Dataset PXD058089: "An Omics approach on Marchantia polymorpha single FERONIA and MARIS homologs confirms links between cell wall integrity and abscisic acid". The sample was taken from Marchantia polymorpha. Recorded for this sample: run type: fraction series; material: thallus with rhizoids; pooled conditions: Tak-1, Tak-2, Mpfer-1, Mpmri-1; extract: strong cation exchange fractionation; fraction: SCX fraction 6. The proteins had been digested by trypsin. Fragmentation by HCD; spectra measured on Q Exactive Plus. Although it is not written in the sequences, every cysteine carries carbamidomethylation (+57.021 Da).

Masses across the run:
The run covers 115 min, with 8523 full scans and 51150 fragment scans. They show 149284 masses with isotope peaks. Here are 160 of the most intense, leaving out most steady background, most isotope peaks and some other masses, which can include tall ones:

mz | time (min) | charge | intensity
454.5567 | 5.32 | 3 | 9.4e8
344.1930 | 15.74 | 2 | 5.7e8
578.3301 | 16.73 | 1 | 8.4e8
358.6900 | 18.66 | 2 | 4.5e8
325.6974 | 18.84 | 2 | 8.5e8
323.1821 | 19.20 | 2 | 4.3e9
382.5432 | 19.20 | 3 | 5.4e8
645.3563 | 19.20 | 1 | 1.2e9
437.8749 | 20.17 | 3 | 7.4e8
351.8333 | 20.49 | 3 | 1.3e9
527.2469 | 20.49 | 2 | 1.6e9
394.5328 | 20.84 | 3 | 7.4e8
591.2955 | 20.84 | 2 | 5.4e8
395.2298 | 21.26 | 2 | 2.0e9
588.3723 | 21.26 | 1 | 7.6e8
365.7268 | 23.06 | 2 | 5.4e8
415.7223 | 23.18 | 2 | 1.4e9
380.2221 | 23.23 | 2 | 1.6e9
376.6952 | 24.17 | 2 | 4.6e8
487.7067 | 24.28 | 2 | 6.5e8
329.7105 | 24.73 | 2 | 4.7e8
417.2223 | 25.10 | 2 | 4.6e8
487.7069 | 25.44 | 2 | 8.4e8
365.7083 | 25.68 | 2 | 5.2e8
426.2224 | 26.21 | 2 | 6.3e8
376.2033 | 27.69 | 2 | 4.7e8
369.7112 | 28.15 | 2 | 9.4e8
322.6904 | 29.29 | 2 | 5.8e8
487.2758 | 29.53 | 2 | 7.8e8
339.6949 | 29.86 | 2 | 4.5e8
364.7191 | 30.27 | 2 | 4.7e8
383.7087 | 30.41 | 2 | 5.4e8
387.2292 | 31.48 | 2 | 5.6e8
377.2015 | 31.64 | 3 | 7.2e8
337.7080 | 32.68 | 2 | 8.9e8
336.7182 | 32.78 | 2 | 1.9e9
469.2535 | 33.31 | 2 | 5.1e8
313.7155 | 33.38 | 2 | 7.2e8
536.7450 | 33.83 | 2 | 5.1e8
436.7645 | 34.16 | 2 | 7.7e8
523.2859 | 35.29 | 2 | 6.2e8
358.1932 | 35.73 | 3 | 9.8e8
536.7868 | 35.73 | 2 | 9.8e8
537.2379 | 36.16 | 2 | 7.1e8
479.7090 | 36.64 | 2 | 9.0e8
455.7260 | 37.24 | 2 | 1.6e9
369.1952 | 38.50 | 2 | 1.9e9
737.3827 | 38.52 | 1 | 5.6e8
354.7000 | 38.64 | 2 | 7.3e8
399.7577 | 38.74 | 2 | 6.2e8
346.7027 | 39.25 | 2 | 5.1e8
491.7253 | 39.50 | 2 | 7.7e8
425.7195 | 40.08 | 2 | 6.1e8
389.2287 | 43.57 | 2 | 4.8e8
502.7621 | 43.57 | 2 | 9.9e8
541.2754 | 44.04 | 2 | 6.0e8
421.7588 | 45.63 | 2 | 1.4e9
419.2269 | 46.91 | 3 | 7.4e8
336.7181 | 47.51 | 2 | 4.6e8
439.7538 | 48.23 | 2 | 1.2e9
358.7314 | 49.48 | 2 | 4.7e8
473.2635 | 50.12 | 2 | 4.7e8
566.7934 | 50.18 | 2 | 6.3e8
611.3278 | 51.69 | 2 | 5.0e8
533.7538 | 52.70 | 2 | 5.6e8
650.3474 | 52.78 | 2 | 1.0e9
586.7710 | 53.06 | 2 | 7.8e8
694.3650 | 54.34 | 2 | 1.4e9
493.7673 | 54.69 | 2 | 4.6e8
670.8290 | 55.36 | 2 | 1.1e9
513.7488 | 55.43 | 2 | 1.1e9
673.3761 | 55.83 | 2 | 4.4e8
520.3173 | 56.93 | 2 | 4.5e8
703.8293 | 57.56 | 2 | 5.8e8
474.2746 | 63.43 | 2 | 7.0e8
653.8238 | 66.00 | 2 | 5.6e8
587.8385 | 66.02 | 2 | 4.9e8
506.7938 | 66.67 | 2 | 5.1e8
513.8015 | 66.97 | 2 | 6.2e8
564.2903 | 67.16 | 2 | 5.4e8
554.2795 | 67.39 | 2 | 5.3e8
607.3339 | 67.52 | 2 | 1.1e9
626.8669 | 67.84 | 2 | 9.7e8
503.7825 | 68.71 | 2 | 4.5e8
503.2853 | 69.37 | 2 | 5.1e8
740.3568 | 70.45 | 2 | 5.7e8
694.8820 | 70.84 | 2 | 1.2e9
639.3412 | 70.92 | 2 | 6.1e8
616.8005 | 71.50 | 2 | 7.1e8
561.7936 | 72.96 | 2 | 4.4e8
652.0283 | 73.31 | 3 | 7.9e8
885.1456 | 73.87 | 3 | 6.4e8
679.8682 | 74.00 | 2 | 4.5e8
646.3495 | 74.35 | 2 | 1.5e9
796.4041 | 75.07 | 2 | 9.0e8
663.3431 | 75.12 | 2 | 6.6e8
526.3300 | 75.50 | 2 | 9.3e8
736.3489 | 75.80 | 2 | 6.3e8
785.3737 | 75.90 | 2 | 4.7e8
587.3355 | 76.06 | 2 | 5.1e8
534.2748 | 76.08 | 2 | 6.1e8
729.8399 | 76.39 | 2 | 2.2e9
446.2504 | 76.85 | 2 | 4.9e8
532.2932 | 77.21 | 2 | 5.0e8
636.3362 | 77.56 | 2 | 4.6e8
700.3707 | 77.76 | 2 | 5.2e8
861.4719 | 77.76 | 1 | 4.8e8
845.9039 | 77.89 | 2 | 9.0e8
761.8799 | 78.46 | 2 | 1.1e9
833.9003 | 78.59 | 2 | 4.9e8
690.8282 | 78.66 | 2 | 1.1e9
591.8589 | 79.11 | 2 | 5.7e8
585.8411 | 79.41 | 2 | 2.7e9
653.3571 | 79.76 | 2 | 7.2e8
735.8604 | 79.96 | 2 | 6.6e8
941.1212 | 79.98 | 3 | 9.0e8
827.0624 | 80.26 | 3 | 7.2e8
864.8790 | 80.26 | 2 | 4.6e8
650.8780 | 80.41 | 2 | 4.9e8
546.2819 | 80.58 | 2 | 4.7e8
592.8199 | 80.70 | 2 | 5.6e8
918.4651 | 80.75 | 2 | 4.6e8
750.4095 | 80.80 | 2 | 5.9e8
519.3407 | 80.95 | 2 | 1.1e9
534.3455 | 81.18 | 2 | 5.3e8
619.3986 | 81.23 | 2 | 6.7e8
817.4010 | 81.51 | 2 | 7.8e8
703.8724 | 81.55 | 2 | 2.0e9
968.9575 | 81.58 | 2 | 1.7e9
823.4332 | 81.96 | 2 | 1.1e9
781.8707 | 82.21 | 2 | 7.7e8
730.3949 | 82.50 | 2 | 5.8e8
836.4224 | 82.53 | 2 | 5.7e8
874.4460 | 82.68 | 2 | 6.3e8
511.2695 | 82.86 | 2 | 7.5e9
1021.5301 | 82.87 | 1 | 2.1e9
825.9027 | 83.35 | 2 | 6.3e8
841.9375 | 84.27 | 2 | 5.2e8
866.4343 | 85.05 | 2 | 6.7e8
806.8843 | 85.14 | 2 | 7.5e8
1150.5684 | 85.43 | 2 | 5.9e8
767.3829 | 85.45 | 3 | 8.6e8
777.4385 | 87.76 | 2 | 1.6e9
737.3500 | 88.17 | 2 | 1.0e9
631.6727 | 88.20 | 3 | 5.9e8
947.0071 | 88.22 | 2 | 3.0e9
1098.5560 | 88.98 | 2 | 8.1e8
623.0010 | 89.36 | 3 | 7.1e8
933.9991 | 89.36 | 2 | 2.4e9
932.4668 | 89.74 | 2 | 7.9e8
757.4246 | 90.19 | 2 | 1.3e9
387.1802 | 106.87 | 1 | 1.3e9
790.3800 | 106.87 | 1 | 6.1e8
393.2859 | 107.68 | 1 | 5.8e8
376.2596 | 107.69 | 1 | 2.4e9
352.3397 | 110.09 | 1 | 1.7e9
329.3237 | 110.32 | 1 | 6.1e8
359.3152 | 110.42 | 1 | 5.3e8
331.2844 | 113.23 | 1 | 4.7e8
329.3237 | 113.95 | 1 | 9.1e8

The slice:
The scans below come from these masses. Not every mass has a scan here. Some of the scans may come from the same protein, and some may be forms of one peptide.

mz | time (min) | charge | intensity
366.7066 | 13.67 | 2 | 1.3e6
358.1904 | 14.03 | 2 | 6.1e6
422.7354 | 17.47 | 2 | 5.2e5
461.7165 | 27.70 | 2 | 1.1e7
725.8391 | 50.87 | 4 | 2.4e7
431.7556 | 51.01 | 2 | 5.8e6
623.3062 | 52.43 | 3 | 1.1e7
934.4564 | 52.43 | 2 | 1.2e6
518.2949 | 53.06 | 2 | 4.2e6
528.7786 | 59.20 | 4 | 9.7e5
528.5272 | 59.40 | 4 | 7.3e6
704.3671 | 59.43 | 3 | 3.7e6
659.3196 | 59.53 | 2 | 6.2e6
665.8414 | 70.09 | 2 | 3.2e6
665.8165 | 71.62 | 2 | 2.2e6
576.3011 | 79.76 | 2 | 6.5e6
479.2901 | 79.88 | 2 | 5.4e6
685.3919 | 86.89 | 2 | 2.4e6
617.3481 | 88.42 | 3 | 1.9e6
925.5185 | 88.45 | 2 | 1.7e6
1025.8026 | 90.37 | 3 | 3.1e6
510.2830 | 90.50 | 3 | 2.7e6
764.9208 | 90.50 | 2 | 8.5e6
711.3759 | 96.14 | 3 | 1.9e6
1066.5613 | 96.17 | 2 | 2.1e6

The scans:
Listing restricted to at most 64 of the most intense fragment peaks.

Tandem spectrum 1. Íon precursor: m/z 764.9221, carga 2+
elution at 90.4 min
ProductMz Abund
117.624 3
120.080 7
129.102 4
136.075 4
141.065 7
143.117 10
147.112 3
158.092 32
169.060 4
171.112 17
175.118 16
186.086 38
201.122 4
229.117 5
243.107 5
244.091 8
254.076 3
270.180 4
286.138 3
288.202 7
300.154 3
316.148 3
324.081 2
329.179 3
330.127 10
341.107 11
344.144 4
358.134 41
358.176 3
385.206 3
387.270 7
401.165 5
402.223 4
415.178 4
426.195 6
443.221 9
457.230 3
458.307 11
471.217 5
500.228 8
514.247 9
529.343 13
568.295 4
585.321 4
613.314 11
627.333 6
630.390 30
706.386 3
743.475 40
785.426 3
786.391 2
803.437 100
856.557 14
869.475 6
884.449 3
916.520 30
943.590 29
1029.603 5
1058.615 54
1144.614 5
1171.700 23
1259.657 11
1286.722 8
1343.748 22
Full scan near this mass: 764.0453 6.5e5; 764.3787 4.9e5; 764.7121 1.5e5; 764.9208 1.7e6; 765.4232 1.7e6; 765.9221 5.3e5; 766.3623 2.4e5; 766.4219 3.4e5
Marked peaks: y1 at 175.118, y2 at 288.202, y3 at 387.270, y4 at 458.307, y5 at 529.343, y6 at 630.390, y7 at 743.475, y8 at 856.557, y9 at 943.590, y10 at 1058.615, y11 at 1171.700, y12 at 1286.722, y13 at 1343.748, b2 at 186.086, b3 at 243.107, b4 at 358.134, b5 at 471.217, b2-NH3 at 169.060, b4-NH3 at 341.107, a2 at 158.092, a5 at 443.221, int SL at 201.122, int DI at 229.117, int AGD at 244.091, int GDI at 286.138, int IDS at 316.148, int DID at 344.144, int GDID at 401.165
ID: NAGDIDSLLTAAVIR (confidence 0.99)
Source protein: Rhodanese domain-containing protein (AXG93_4295s1340, A0A176WAV0)
Likely also present: AVVDDILPPSFLSR, charge 2, m/z 764.92; its peaks: b2 at 171.112, b3 at 270.180, b4 at 385.206, b6 at 613.314, y6 at 706.386, y7 at 803.437, y8 at 916.520, y9 at 1029.603, y11 at 1259.657

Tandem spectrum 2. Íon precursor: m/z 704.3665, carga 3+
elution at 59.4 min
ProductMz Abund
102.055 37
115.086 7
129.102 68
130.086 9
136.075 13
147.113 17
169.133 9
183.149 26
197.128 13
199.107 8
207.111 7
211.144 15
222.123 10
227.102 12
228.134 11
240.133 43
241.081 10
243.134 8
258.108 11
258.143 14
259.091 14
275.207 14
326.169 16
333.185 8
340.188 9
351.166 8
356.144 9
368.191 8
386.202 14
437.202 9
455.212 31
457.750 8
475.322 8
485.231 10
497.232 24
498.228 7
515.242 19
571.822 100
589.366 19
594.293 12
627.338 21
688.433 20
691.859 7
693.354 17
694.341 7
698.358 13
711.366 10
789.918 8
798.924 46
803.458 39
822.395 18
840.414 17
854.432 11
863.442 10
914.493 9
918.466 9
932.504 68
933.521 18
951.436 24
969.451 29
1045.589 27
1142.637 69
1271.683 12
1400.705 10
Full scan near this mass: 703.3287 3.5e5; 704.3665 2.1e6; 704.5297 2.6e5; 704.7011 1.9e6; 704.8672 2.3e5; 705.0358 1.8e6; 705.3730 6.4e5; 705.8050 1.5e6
Marked peaks: y1 at 147.113, y2 at 275.207, y4 at 475.322, y5 at 589.366, y6 at 688.433, y7 at 803.458, y8 at 932.504, y9 at 1045.589, y10 at 1142.637, y10^2 at 571.822, y11 at 1271.683, y12 at 1400.705, y14^2 at 798.924, y15^2 at 863.442, b2 at 258.143, b3 at 386.202, b4 at 515.242, b6 at 711.366, b7 at 840.414, b8 at 969.451, b8^2 at 485.231, y1-H2O at 129.102, y1-NH3 at 130.086, y8-H2O at 914.493, y8-H2O^2 at 457.750, y11-H2O^2 at 627.338, y12-H2O^2 at 691.859, y14-H2O^2 at 789.918, y15-H2O^2 at 854.432, y16-H2O^2 at 918.466, b2-H2O at 240.133, b3-H2O at 368.191, b4-H2O at 497.232, b5-H2O at 594.293, b6-H2O at 693.354, b6-NH3 at 694.341, b7-H2O at 822.395, b8-H2O at 951.436, a1 at 102.055, parent-H2O^3 at 698.358, int PV-CO at 169.133, int PL-CO at 183.149, int PV at 197.128, int EP-CO at 199.107, int PL at 211.144, int EP at 227.102, int EE-H2O at 241.081, int LE at 243.134, int QE at 258.108, int EE at 259.091, int EPV at 326.169, int EPL at 340.188, int EEP at 356.144, int EPVE at 455.212
ID: EKQEPVEEPLEDVNSLKK (confidence 0.99)
Source protein: Two-component response regulator (Mp_4g20600, A0AAF6BC10)

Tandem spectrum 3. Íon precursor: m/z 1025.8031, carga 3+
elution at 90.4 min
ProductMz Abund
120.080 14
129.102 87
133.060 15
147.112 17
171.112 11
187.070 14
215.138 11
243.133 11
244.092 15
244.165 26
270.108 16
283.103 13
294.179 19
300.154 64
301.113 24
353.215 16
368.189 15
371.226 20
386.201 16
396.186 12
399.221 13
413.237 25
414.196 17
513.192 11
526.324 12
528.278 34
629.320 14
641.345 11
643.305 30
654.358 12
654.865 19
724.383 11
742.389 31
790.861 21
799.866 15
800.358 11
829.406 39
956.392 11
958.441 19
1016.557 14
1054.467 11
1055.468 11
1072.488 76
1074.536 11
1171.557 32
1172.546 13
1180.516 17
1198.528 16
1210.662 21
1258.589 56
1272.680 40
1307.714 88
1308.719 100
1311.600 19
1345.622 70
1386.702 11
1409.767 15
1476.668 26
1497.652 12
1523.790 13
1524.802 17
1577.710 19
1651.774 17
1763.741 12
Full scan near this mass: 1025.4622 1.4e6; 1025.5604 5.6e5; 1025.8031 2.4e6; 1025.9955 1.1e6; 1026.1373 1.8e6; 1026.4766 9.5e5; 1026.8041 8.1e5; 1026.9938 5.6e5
Marked peaks: y1 at 147.112, y2 at 294.179, y4 at 528.278, y5 at 643.305, y7 at 829.406, y8 at 958.441, y9 at 1072.488, y10 at 1171.557, y11 at 1258.589, y12 at 1345.622, y13 at 1476.668, y14 at 1577.710, b2 at 244.092, b3 at 301.113, b4 at 414.196, b10 at 1054.467, b12 at 1198.528, b13 at 1311.600, b16^2 at 799.866, y1-H2O at 129.102, y9-NH3 at 1055.468, b3-H2O at 283.103, b4-H2O at 396.186, b12-H2O at 1180.516, b16-H2O^2 at 790.861, a4 at 386.201, int GI at 171.112, int GE at 187.070, int PGD at 270.108, int LGE at 300.154, int PGDQD at 513.192, imm(F) at 120.080
ID: ENGIKPGDQDGSLGETMSSVNESVDSFFK selected as M+1 (confidence 0.99)
Source protein: Rhodanese domain-containing protein (AXG93_4295s1340, A0A176WAV0)

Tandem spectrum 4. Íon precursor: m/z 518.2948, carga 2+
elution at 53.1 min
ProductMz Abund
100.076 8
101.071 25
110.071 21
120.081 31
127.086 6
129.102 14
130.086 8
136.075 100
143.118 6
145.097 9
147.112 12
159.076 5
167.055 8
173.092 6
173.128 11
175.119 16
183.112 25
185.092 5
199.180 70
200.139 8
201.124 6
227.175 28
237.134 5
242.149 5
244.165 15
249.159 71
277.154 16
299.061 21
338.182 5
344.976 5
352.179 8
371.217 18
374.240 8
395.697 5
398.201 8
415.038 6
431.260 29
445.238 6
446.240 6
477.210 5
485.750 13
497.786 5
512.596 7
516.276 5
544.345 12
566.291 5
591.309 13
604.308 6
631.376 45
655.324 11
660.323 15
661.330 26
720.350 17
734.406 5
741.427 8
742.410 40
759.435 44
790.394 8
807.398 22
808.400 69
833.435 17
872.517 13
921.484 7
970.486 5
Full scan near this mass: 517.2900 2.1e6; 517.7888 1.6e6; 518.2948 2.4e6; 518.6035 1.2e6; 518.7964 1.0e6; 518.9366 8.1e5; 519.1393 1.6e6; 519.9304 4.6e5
Marked peaks: y1 at 147.112, y4 at 374.240, y5 at 431.260, y6 at 544.345, y7 at 631.376, y8 at 759.435, y9 at 872.517, b2 at 277.154, y1-H2O at 129.102, y1-NH3 at 130.086, y8-H2O at 741.427, y8-NH3 at 742.410, y8-H2O^2 at 371.217, a2 at 249.159, imm(Q) at 101.071, imm(Y) at 136.075
ID: YLQSIGGGLK (confidence 0.99)
Source protein: Rhodanese domain-containing protein (AXG93_4295s1340, A0A176WAV0)

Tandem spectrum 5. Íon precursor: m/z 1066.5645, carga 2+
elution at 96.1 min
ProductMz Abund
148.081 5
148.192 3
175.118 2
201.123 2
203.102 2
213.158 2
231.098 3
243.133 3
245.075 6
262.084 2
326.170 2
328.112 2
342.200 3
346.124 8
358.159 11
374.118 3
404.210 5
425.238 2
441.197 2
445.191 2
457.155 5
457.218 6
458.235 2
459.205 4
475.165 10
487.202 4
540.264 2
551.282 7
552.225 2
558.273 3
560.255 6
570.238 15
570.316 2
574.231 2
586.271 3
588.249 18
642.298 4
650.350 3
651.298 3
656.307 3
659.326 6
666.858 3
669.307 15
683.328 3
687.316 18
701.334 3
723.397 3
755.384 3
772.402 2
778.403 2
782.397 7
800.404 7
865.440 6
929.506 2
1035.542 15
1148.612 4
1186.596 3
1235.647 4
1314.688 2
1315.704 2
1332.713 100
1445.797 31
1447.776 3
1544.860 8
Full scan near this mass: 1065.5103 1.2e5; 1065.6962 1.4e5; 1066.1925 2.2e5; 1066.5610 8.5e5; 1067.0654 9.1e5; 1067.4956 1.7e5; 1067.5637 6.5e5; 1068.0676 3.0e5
Marked peaks: y4 at 404.210, y5 at 551.282, y6 at 650.350, y7 at 778.403, y8 at 865.440, y10 at 1035.542, y11 at 1148.612, y12 at 1235.647, y13 at 1332.713, y13^2 at 666.858, y14 at 1445.797, y14^2 at 723.397, y15 at 1544.860, b2 at 231.098, b3 at 346.124, b4 at 475.165, b5 at 588.249, b6 at 687.316, b7 at 800.404, y13-H2O at 1314.688, y13-NH3 at 1315.704, b3-H2O at 328.112, b4-H2O at 457.155, b5-H2O at 570.238, b6-H2O at 669.307, b7-H2O at 782.397, a2 at 203.102, a5 at 560.255, a6 at 659.326, a7 at 772.402, int SI at 201.123, int LV at 213.158, int EL at 243.133, int ED at 245.075, int ELV at 342.200, int DEL at 358.159, int EDE at 374.118, int EDEL at 487.202
ID: TEDELVLPSIGLSQVFGAEK (confidence 0.99)
Source protein: Two-component response regulator (Mp_4g20600, A0AAF6BC10)

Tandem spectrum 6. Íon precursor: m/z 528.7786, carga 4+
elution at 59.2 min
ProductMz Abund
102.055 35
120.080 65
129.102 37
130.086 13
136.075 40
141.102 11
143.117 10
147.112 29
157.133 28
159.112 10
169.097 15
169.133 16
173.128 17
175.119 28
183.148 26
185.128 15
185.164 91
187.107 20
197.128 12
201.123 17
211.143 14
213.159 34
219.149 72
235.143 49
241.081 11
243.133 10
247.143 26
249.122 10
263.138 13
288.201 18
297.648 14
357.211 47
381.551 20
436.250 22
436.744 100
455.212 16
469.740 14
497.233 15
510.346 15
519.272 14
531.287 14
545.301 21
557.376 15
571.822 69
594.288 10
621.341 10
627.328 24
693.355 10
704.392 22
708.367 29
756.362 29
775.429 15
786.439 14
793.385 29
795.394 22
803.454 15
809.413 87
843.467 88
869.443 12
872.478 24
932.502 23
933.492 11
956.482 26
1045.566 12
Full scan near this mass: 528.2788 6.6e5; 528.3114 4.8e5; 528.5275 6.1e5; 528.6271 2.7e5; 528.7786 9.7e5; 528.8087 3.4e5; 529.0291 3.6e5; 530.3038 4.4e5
Marked peaks: y1 at 147.112, y4^3 at 159.112, y5^3 at 197.128, y7 at 803.454, y8 at 932.502, y10^2 at 571.822, y10^3 at 381.551, y1-H2O at 129.102, y1-NH3 at 130.086, y7-NH3 at 786.439, b4-H2O at 497.233, b4-H2O^2 at 249.122, b5-H2O at 594.288, b5-H2O^2 at 297.648, b6-H2O at 693.355, a1 at 102.055
ID: EKQEPVEEPLEDVNSLKK selected as M+1 (confidence 0.90)
Source protein: Two-component response regulator (Mp_4g20600, A0AAF6BC10)

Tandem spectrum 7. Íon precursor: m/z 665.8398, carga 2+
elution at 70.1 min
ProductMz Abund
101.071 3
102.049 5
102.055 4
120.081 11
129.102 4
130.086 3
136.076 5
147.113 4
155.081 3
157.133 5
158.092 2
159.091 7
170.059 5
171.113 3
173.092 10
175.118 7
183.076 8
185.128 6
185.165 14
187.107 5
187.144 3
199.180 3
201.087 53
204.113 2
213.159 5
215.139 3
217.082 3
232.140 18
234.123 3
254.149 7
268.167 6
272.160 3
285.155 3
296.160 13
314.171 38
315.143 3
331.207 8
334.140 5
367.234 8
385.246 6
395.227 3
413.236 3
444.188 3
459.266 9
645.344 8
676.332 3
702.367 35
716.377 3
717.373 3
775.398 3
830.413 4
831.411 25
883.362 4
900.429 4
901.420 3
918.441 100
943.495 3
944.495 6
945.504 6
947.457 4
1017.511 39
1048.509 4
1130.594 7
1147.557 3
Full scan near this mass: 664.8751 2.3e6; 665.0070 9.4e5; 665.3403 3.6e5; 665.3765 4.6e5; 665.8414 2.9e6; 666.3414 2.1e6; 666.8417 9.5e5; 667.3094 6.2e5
Marked peaks: y1 at 175.118, y2 at 232.140, y3 at 331.207, y4 at 459.266, y5 at 645.344, y6 at 702.367, y7 at 831.411, y8 at 918.441, y9 at 1017.511, y10 at 1130.594, b2 at 201.087, b3 at 314.171, b4 at 413.236, y1-NH3 at 158.092, y8-H2O at 900.429, y8-NH3 at 901.420, b2-H2O at 183.076, b3-H2O at 296.160, b4-H2O at 395.227, a1 at 102.055, a2 at 173.092, a4 at 385.246, int AL-CO at 157.133, int AL at 185.128, int LV-CO at 185.165, int VS at 187.107, int LV at 213.159, int SE at 217.082, int QVG at 285.155, int WQ at 315.143, imm(Q) at 101.071, imm(W) at 159.091
ID: EALVSEGWQVGR (confidence 0.99)
Source protein: Radical SAM core domain-containing protein (AXG93_1923s1440, A0A176VCE7)

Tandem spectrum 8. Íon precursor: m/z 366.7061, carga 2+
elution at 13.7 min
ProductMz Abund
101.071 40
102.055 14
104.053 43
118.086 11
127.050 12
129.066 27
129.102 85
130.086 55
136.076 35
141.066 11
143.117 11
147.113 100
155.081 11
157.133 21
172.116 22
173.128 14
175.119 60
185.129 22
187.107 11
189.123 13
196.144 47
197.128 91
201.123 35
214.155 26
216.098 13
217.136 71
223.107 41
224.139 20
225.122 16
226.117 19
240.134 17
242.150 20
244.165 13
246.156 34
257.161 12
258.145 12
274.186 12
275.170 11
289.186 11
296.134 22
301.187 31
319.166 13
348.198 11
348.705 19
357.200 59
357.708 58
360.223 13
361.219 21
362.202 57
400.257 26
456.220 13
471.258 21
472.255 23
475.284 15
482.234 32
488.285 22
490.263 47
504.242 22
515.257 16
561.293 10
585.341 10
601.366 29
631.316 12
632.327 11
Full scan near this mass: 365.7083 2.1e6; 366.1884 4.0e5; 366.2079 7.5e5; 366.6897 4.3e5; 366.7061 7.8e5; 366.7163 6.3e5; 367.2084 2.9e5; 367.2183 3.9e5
Marked peaks: y1 at 147.113, y3 at 289.186, y4 at 360.223, y5 at 488.285, y6 at 601.366, y6^2 at 301.187, y1-H2O at 129.102, y1-NH3 at 130.086, y2-NH3 at 201.123, y5-NH3 at 471.258, a2 at 217.136, imm(Q) at 101.071, imm(M) at 104.053
ID: MLQAAAK (confidence 0.95)
Source protein: Rhodanese domain-containing protein (AXG93_4295s1340, A0A176WAV0)

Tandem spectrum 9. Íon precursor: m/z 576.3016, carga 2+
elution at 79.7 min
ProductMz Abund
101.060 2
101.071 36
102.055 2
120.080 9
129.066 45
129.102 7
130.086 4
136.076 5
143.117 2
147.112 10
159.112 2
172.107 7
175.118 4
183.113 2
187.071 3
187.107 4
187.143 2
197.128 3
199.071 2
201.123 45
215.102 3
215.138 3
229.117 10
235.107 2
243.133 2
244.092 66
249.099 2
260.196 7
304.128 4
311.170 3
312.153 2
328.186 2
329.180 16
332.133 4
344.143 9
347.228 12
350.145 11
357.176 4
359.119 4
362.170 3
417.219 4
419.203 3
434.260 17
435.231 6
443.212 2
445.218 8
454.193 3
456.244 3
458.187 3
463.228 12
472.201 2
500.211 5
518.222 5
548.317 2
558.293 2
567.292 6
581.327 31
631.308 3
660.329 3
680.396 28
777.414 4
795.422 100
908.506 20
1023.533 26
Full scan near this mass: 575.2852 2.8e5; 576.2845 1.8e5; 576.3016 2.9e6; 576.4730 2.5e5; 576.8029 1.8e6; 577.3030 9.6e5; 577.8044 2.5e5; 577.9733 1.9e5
Marked peaks: y1 at 147.112, y2 at 260.196, y3 at 347.228, y4 at 434.260, y5 at 581.327, y6 at 680.396, y7 at 795.422, y8 at 908.506, y9 at 1023.533, b2 at 129.066, b3 at 244.092, b4 at 357.176, b5 at 472.201, y1-H2O at 129.102, y1-NH3 at 130.086, y7-H2O at 777.414, b5-H2O at 454.193, a2 at 101.071, a4 at 329.180, parent-H2O^2 at 567.292, int SL-H2O at 183.113, int AD at 187.071, int DV-CO at 187.107, int SL at 201.123, int DV at 215.102, int DI at 229.117, int FS at 235.107, int IDV at 328.186, int DID at 344.143, int DVF at 362.170, int DIDV at 443.212, imm(F) at 120.080
ID: GADIDVFSSLK (confidence 0.99)
Source protein: Rhodanese domain-containing protein (AXG93_4295s1340, A0A176WAV0)

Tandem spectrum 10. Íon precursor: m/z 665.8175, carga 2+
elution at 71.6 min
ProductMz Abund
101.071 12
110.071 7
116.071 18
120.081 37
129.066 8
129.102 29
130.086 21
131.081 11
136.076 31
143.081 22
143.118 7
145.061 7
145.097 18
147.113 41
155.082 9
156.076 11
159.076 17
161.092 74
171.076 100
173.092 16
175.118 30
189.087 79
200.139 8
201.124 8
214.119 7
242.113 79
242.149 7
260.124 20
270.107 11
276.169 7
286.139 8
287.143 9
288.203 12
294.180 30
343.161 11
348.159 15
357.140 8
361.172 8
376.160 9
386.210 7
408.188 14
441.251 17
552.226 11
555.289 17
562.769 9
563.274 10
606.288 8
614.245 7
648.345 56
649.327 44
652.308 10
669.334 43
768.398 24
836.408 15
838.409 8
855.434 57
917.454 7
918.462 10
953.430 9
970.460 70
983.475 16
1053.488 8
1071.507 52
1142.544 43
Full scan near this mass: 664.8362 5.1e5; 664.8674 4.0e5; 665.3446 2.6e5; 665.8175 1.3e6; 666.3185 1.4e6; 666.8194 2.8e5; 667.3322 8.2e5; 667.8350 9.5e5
Marked peaks: y1 at 147.113, y2 at 294.180, y3 at 441.251, y4 at 555.289, y5 at 669.334, y6 at 768.398, y7 at 855.434, y8 at 970.460, y9 at 1071.507, y10 at 1142.544, b2 at 189.087, b3 at 260.124, b4 at 361.172, y1-H2O at 129.102, y1-NH3 at 130.086, y2-H2O at 276.169, y5-NH3 at 652.308, y7-NH3 at 838.409, y8-NH3 at 953.430, y9-H2O at 1053.488, y10-H2O^2 at 562.769, y11-H2O^2 at 606.288, b2-H2O at 171.076, b3-H2O at 242.113, b4-H2O at 343.161, a2 at 161.092, int SA-CO at 131.081, int AT-CO at 145.097, int AT-H2O at 155.082, int SA at 159.076, int AT at 173.092, int VN at 214.119, int NNF at 376.160, imm(F) at 120.081, y10-H2O^2 M+1 at 563.274
ID: TSATDSVNNFFK (confidence 0.99)
Source protein: Rhodanese domain-containing protein (AXG93_4295s1340, A0A176WAV0)

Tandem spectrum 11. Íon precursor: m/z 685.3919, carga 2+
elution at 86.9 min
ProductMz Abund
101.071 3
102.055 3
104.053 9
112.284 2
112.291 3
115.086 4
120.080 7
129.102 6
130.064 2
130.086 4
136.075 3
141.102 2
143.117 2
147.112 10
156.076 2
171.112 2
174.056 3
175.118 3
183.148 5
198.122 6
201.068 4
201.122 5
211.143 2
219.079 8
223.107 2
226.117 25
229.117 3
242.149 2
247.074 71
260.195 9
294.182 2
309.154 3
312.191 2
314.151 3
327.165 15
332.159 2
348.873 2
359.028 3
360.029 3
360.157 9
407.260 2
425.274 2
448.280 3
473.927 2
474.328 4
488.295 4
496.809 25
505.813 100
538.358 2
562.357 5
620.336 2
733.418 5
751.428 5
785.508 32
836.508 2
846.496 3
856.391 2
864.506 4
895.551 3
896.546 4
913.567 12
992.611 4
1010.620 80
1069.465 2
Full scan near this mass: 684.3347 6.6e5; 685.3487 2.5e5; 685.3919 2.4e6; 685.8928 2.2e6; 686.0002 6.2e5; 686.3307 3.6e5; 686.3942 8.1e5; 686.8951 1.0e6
Marked peaks: y1 at 147.112, y2 at 260.195, y4 at 474.328, y7 at 785.508, y8 at 913.567, y9 at 1010.620, y9^2 at 505.813, y10^2 at 562.357, b2 at 247.074, b3 at 360.157, y1-H2O at 129.102, y1-NH3 at 130.086, y8-H2O at 895.551, y8-NH3 at 896.546, y8-H2O^2 at 448.280, y9-H2O at 992.611, y9-H2O^2 at 496.809, a2 at 219.079, a3 at 332.159, int IP-CO at 183.148, int PQ-CO at 198.122, int DI-CO at 201.122, int IP at 211.143, int PQ at 226.117, int DI at 229.117, int TPL-H2O at 294.182, int PQT-H2O at 309.154, int TPL at 312.191, int PQT at 327.165, int PLTI at 425.274, int PLTIL at 538.358, imm(Q) at 101.071, imm(M) at 104.053
ID: MDIPQTPLTILK (confidence 0.99)
Source protein: Rhodanese domain-containing protein (AXG93_4295s1340, A0A176WAV0)

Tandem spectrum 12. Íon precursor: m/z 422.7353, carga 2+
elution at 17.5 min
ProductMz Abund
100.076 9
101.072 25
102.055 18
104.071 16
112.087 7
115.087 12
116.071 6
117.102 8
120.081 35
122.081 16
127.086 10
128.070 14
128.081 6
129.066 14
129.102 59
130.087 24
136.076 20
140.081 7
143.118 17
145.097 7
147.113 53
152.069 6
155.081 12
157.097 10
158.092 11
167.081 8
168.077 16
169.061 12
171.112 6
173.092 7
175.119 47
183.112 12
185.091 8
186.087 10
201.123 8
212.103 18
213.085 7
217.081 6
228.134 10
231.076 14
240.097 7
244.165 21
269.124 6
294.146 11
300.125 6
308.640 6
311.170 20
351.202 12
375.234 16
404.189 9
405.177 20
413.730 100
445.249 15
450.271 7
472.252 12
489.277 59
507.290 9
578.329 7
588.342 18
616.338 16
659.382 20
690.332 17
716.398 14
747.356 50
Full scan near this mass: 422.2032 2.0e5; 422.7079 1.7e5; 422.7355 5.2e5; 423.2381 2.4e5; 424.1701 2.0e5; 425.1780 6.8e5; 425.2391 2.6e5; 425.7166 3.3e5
Marked peaks: y1 at 175.119, y3 at 375.234, y4 at 489.277, y5 at 588.342, y6 at 659.382, y7 at 716.398, b2 at 186.087, y4-NH3 at 472.252, b2-H2O at 168.077, b2-NH3 at 169.061, b3-NH3 at 240.097, a1 at 101.072, a2 at 158.092, parent-H2O^2 at 413.730, int GAV at 228.134, imm(R-NH3) at 112.087
ID: QGAVNSLR (confidence 0.99)
Source protein: CTLH domain-containing protein (AXG93_1593s1510, A0A176WPG4)

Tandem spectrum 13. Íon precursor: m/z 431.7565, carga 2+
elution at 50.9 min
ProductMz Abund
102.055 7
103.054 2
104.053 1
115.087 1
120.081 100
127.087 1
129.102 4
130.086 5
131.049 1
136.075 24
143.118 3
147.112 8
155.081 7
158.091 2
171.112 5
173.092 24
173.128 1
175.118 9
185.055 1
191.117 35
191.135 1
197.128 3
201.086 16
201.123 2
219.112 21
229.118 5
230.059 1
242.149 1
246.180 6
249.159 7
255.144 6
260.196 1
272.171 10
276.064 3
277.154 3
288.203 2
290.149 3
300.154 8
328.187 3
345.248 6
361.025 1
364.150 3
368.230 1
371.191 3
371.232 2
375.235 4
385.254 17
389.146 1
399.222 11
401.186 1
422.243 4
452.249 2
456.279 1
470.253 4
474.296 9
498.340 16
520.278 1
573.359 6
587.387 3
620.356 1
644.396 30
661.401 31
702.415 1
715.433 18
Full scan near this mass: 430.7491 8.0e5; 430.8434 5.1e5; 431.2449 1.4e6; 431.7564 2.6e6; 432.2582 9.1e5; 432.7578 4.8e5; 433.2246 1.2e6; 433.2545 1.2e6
Marked peaks: y1 at 147.112, y2 at 246.180, y3 at 345.248, y4 at 474.296, y5 at 573.359, y6 at 644.396, y7 at 715.433, b2 at 219.112, b3 at 290.149, y1-H2O at 129.102, y1-NH3 at 130.086, y4-H2O at 456.279, a2 at 191.117, int AV-CO at 143.118, int AV at 171.112, int VE-CO at 201.123, int VE at 229.118, int AAV at 242.149, int AVE at 300.154, int VEV at 328.187, int AAVE at 371.191, int AVEV at 399.222, imm(E) at 102.055, imm(F) at 120.081
ID: FAAVEVVK (confidence 0.99)
Source protein: Rhodanese domain-containing protein (AXG93_4295s1340, A0A176WAV0)

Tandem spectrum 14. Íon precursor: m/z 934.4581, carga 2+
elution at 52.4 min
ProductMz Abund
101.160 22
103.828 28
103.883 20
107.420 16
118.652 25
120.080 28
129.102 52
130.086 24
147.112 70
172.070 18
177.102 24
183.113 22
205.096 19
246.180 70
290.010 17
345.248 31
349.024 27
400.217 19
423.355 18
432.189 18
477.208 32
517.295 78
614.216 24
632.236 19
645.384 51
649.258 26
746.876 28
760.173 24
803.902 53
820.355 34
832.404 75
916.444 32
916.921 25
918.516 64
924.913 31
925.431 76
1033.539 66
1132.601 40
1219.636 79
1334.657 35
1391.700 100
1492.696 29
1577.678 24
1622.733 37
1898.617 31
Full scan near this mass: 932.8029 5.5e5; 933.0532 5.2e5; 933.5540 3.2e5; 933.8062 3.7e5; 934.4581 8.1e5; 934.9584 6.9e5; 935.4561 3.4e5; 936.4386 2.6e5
Marked peaks: y1 at 147.112, y2 at 246.180, y3 at 345.248, y5 at 517.295, y6 at 645.384, y9 at 918.516, y10 at 1033.539, y11 at 1132.601, y12 at 1219.636, y13 at 1334.657, y14 at 1391.700, y15^2 at 746.876, y16^2 at 803.902, y17^2 at 832.404, b2 at 205.096, b5 at 477.208, b7 at 649.258, b17 at 1622.733, y1-H2O at 129.102, y1-NH3 at 130.086, b7-NH3 at 632.236, a2 at 177.102, parent-H2O^2 at 925.431, int GN at 172.070, int VKGD at 400.217, imm(F) at 120.080
ID: GFGNTGDSVDSSVKGDVVK (confidence 0.99)
Source protein: Rhodanese domain-containing protein (AXG93_4295s1340, A0A176WAV0)

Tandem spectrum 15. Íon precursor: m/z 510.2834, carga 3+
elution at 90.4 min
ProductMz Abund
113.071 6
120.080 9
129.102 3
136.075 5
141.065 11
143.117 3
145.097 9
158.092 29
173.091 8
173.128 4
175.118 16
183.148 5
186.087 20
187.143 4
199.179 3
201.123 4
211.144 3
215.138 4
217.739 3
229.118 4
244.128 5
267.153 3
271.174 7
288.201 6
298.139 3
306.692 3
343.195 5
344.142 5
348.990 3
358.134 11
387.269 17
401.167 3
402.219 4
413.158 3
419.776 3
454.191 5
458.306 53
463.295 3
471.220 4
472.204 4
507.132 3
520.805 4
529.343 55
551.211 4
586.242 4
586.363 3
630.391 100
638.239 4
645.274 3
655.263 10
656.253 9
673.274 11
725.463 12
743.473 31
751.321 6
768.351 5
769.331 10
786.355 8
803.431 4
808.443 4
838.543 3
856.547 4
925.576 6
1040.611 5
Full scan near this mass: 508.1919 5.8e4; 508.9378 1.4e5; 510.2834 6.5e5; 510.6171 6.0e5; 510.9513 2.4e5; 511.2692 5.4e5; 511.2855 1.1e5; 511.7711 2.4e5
Same neutral mass as scan 1, in a different charge state and at about the same time. The peaks in common include that scan's b5, y1, y2, y3, y4, y5, y6 and y7.
Marked peaks: y1 at 175.118, y2 at 288.201, y3 at 387.269, y4 at 458.306, y5 at 529.343, y6 at 630.391, y7 at 743.473, b2 at 186.087, b4 at 358.134, b5 at 471.220, b6 at 586.242, b7 at 673.274, b8 at 786.355, y2-NH3 at 271.174, y6-H2O^2 at 306.692, y7-H2O at 725.463, y8-H2O at 838.543, y8-H2O^2 at 419.776, y9-H2O at 925.576, y9-H2O^2 at 463.295, y10-H2O at 1040.611, y10-H2O^2 at 520.805, b5-NH3 at 454.191, b7-H2O at 655.263, b7-NH3 at 656.253, b8-H2O at 768.351, b8-NH3 at 769.331, a2 at 158.092, int TA-CO at 145.097, int TA at 173.091, int SL-CO at 173.128, int LT-CO at 187.143, int SL at 201.123, int LT at 215.138, int DI at 229.118, int TAA at 244.128, int TAAV at 343.195, int DID at 344.142, int GDID at 401.167
ID: NAGDIDSLLTAAVIR (confidence 0.99)
Source protein: Rhodanese domain-containing protein (AXG93_4295s1340, A0A176WAV0)

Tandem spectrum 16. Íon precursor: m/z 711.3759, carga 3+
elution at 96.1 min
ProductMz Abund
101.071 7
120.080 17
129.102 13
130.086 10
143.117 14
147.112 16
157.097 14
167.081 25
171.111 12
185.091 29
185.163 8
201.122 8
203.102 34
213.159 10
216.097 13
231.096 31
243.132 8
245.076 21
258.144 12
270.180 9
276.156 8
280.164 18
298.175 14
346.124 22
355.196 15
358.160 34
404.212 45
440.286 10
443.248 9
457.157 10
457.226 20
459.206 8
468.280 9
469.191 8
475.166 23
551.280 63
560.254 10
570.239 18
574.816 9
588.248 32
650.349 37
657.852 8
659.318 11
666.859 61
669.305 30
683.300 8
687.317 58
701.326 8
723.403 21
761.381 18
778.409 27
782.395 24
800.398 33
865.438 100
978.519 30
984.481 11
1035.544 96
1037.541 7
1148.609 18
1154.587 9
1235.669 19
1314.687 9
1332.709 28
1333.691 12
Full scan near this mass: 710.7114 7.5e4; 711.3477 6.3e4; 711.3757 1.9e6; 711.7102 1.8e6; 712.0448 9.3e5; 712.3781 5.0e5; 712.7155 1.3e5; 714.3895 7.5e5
The same neutral mass as scan 5, at another charge and at about the same time. Recurring here: scan 5's y6, y7, y8, y10, y12, y13, y13^2 and y14^2.
Marked peaks: y1 at 147.112, y2 at 276.156, y4 at 404.212, y5 at 551.280, y6 at 650.349, y7 at 778.409, y8 at 865.438, y9 at 978.519, y10 at 1035.544, y11^2 at 574.816, y12 at 1235.669, y13 at 1332.709, y13^2 at 666.859, y14^2 at 723.403, b2 at 231.096, b3 at 346.124, b4 at 475.166, b5 at 588.248, b6 at 687.317, b7 at 800.398, b9 at 984.481, b11 at 1154.587, y1-H2O at 129.102, y1-NH3 at 130.086, y2-H2O at 258.144, y7-NH3 at 761.381, y13-H2O^2 at 657.852, b4-H2O at 457.157, b5-H2O at 570.239, b6-H2O at 669.305, b7-H2O at 782.395, a2 at 203.102, a5 at 560.254, a6 at 659.318, int IG-CO at 143.117, int PS-CO at 157.097, int PS-H2O at 167.081, int IG at 171.111, int PS at 185.091, int LV-CO at 185.163, int SI at 201.122, int LV at 213.159, int SQ at 216.097, int EL at 243.132, int ED at 245.076, int LPS-H2O at 280.164, int LPS at 298.175, int PSIG at 355.196, int DEL at 358.160, int DELV at 457.226, int PSIGL at 468.280, imm(Q) at 101.071, imm(F) at 120.080
ID: TEDELVLPSIGLSQVFGAEK (confidence 0.99)
Source protein: Two-component response regulator (Mp_4g20600, A0AAF6BC10)

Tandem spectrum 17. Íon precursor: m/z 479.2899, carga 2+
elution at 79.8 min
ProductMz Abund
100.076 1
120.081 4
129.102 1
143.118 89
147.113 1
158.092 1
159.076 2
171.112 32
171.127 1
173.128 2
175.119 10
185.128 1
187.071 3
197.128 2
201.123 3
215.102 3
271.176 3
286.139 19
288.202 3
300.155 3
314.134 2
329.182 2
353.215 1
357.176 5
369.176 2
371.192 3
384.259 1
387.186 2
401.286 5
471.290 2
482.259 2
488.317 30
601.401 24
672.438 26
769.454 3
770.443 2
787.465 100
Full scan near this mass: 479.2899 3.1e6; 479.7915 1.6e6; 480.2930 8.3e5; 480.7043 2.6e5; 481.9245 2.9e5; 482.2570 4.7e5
Marked peaks: y1 at 175.119, y2 at 288.202, y3 at 401.286, y4 at 488.317, y5 at 601.401, y6 at 672.438, y7 at 787.465, b2 at 171.112, b3 at 286.139, b4 at 357.176, y1-NH3 at 158.092, y2-NH3 at 271.176, y3-NH3 at 384.259, y4-NH3 at 471.290, y7-H2O at 769.454, y7-NH3 at 770.443, a2 at 143.118, a4 at 329.182, int DA-CO at 159.076, int LS-CO at 173.128, int AL at 185.128, int DA at 187.071, int LS at 201.123, int VD at 215.102, int DAL at 300.155, int DALS at 387.186
ID: AVDALSLLR (confidence 0.99)
Source protein: Two-component response regulator (Mp_4g20600, A0AAF6BC10)

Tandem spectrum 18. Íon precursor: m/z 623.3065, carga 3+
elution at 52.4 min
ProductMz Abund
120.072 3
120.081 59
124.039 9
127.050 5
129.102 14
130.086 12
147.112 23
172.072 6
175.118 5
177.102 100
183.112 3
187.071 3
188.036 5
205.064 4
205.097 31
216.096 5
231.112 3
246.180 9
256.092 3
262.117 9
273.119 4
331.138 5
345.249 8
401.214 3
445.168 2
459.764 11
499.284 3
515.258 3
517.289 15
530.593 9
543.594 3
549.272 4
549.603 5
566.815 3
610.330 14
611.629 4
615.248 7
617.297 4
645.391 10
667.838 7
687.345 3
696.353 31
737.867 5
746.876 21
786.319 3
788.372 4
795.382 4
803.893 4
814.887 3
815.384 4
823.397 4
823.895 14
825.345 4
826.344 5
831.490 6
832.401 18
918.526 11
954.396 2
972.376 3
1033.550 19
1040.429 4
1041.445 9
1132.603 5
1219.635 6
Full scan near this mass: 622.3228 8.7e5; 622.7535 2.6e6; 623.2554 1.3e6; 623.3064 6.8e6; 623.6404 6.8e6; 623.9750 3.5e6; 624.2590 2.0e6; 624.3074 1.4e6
Same neutral mass as scan 14, in a different charge state and at about the same time. Shared peaks include scan 14's y6, y9, y10, y11, y12, y15^2, y16^2 and y17^2.
Marked peaks: y1 at 147.112, y2 at 246.180, y3 at 345.249, y6 at 645.391, y8 at 831.490, y9 at 918.526, y9^2 at 459.764, y10 at 1033.550, y11 at 1132.603, y11^2 at 566.815, y12 at 1219.635, y12^2 at 610.330, y13^2 at 667.838, y14^2 at 696.353, y15^2 at 746.876, y16^2 at 803.893, y17^2 at 832.401, b2 at 205.097, b3 at 262.117, y1-H2O at 129.102, y1-NH3 at 130.086, y5-H2O at 499.284, y14-H2O^2 at 687.345, y15-H2O^2 at 737.867, y16-NH3^2 at 795.382, y17-H2O^2 at 823.397, y17-NH3^2 at 823.895, a2 at 177.102, parent-H2O^3 at 617.297, int GN at 172.072, int NT at 216.096, int GNT at 273.119, imm(F) at 120.081
ID: GFGNTGDSVDSSVKGDVVK (confidence 0.99)
Source protein: Rhodanese domain-containing protein (AXG93_4295s1340, A0A176WAV0)

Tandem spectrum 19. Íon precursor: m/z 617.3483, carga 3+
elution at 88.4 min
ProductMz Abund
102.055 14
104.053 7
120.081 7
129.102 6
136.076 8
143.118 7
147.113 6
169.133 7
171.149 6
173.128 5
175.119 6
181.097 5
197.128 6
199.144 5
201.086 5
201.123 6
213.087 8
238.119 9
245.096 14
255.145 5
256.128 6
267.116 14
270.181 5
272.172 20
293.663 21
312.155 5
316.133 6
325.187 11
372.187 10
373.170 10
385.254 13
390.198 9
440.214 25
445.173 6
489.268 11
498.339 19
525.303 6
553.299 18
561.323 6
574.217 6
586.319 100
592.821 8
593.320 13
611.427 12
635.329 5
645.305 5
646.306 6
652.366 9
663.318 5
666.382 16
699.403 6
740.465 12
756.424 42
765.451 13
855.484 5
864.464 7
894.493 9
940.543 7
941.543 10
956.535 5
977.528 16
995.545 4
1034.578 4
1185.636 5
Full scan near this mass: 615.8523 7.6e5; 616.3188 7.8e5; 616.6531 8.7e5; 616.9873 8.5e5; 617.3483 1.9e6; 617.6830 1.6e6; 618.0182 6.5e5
Marked peaks: y1 at 147.113, y3 at 390.198, y4 at 489.268, y5 at 586.319, y5^2 at 293.663, y6 at 699.403, y7 at 756.424, y9 at 956.535, b4 at 440.214, b5 at 553.299, b6 at 666.382, b7 at 765.451, b8 at 894.493, b9 at 995.545, y1-H2O at 129.102, y3-H2O at 372.187, y3-NH3 at 373.170, b9-H2O at 977.528, a5 at 525.303, int PV-CO at 169.133, int TV-CO at 173.128, int PV at 197.128, int TV at 201.123, int PD at 213.087, int VGI at 270.181, int PVQ at 325.187, int PDNLLV at 652.366, imm(E) at 102.055
ID: LPDNLLVETVGIPVQDK (confidence 0.99)
Source protein: Radical SAM core domain-containing protein (AXG93_1923s1440, A0A176VCE7)
Likely also present: MYGPTIPM(+15.99)AEEILIPR, charge 3, m/z 616.32; its peaks: y1 at 175.119, y2 at 272.172, y3 at 385.254, y4 at 498.339, y5 at 611.427, b6 at 663.318, y6 at 740.465, y8 at 940.543

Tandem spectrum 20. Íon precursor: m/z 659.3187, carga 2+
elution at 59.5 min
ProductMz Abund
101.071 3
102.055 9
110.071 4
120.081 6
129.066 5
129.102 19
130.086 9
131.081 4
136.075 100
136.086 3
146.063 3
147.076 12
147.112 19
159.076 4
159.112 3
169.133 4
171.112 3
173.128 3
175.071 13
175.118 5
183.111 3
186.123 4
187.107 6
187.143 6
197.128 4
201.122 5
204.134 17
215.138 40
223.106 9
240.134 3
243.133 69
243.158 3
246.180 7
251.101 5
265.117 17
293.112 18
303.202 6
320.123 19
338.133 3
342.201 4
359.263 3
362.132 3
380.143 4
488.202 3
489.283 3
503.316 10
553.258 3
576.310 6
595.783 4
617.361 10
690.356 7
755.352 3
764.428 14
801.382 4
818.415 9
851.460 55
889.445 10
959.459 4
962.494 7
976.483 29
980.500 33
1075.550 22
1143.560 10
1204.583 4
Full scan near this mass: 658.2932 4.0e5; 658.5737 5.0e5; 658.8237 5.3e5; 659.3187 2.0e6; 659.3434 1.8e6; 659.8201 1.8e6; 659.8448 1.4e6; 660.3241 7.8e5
Marked peaks: y1 at 147.112, y2 at 246.180, y3 at 359.263, y5 at 503.316, y6 at 617.361, y7 at 764.428, y8 at 851.460, y9 at 980.500, y10 at 1143.560, b2 at 175.071, b3 at 338.133, y1-H2O at 129.102, y1-NH3 at 130.086, y9-H2O at 962.494, b3-H2O at 320.123, a2 at 147.076, int SL-CO at 173.128, int SL-H2O at 183.111, int SL at 201.122, int SY-CO at 223.106, int SY at 251.101, int YE-CO at 265.117, int YE at 293.112, int SYE-H2O at 362.132, int SYE at 380.143, imm(E) at 102.055, imm(F) at 120.081, imm(Y) at 136.075
ID: SSYESFNGSLVK (confidence 0.99)
Source protein: Rhodanese domain-containing protein (AXG93_4295s1340, A0A176WAV0)
Likely also present: IEVSAQNSWVGK, charge 2, m/z 659.34; its peaks: y2 at 204.134, b2 at 243.133, y3 at 303.202, b3 at 342.201, y4 at 489.283, y5 at 576.310, y6 at 690.356, y7 at 818.415, y8 at 889.445, y9 at 976.483, y10 at 1075.550, y11 at 1204.583

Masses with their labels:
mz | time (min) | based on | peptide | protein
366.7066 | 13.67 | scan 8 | MLQAAAK | Rhodanese domain-containing protein (A0A176WAV0)
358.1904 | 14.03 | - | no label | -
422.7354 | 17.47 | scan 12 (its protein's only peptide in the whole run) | QGAVNSLR | CTLH domain-containing protein (A0A176WPG4) (rests on one peptide)
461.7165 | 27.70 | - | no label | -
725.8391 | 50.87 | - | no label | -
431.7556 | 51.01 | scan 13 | FAAVEVVK | Rhodanese domain-containing protein (A0A176WAV0)
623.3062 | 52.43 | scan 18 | GFGNTGDSVDSSVKGDVVK | Rhodanese domain-containing protein (A0A176WAV0)
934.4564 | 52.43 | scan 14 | GFGNTGDSVDSSVKGDVVK | Rhodanese domain-containing protein (A0A176WAV0)
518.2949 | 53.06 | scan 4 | YLQSIGGGLK | Rhodanese domain-containing protein (A0A176WAV0)
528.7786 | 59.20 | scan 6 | EKQEPVEEPLEDVNSLKK selected as M+1 | Two-component response regulator (A0AAF6BC10)
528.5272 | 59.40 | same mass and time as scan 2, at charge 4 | EKQEPVEEPLEDVNSLKK | Two-component response regulator (A0AAF6BC10)
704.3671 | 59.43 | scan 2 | EKQEPVEEPLEDVNSLKK | Two-component response regulator (A0AAF6BC10)
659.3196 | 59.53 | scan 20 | SSYESFNGSLVK | Rhodanese domain-containing protein (A0A176WAV0)
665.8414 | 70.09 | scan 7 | EALVSEGWQVGR | Radical SAM core domain-containing protein (A0A176VCE7)
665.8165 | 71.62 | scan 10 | TSATDSVNNFFK | Rhodanese domain-containing protein (A0A176WAV0)
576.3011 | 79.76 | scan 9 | GADIDVFSSLK | Rhodanese domain-containing protein (A0A176WAV0)
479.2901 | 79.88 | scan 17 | AVDALSLLR | Two-component response regulator (A0AAF6BC10)
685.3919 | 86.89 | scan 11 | MDIPQTPLTILK | Rhodanese domain-containing protein (A0A176WAV0)
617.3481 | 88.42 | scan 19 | LPDNLLVETVGIPVQDK | Radical SAM core domain-containing protein (A0A176VCE7)
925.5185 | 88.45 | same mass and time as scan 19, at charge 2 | LPDNLLVETVGIPVQDK | Radical SAM core domain-containing protein (A0A176VCE7)
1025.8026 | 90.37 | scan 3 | ENGIKPGDQDGSLGETMSSVNESVDSFFK selected as M+1 | Rhodanese domain-containing protein (A0A176WAV0)
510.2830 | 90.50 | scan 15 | NAGDIDSLLTAAVIR | Rhodanese domain-containing protein (A0A176WAV0)
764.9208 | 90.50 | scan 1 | NAGDIDSLLTAAVIR | Rhodanese domain-containing protein (A0A176WAV0)
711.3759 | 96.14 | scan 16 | TEDELVLPSIGLSQVFGAEK | Two-component response regulator (A0AAF6BC10)
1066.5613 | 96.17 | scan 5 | TEDELVLPSIGLSQVFGAEK | Two-component response regulator (A0AAF6BC10)

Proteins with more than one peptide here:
- Scans 1, 3, 4, 8, 9, 10, 11, 13, 14, 15, 18 and 20: 10 peptides of Rhodanese domain-containing protein (AXG93_4295s1340, A0A176WAV0). These scans cover residues 178-196, 245-256, 314-342, 508-517, 530-540, 570-581, 781-788, 799-813, 868-879 and 987-993 of its 1037 residues.
- Scans 2, 5, 6, 16 and 17: 3 peptides of Two-component response regulator (Mp_4g20600, A0AAF6BC10). These scans cover residues 77-85, 201-218 and 486-505 of its 579 residues.
- Scans 7 and 19: 2 peptides of Radical SAM core domain-containing protein (AXG93_1923s1440, A0A176VCE7). These scans cover residues 155-166 and 186-202 of its 456 residues.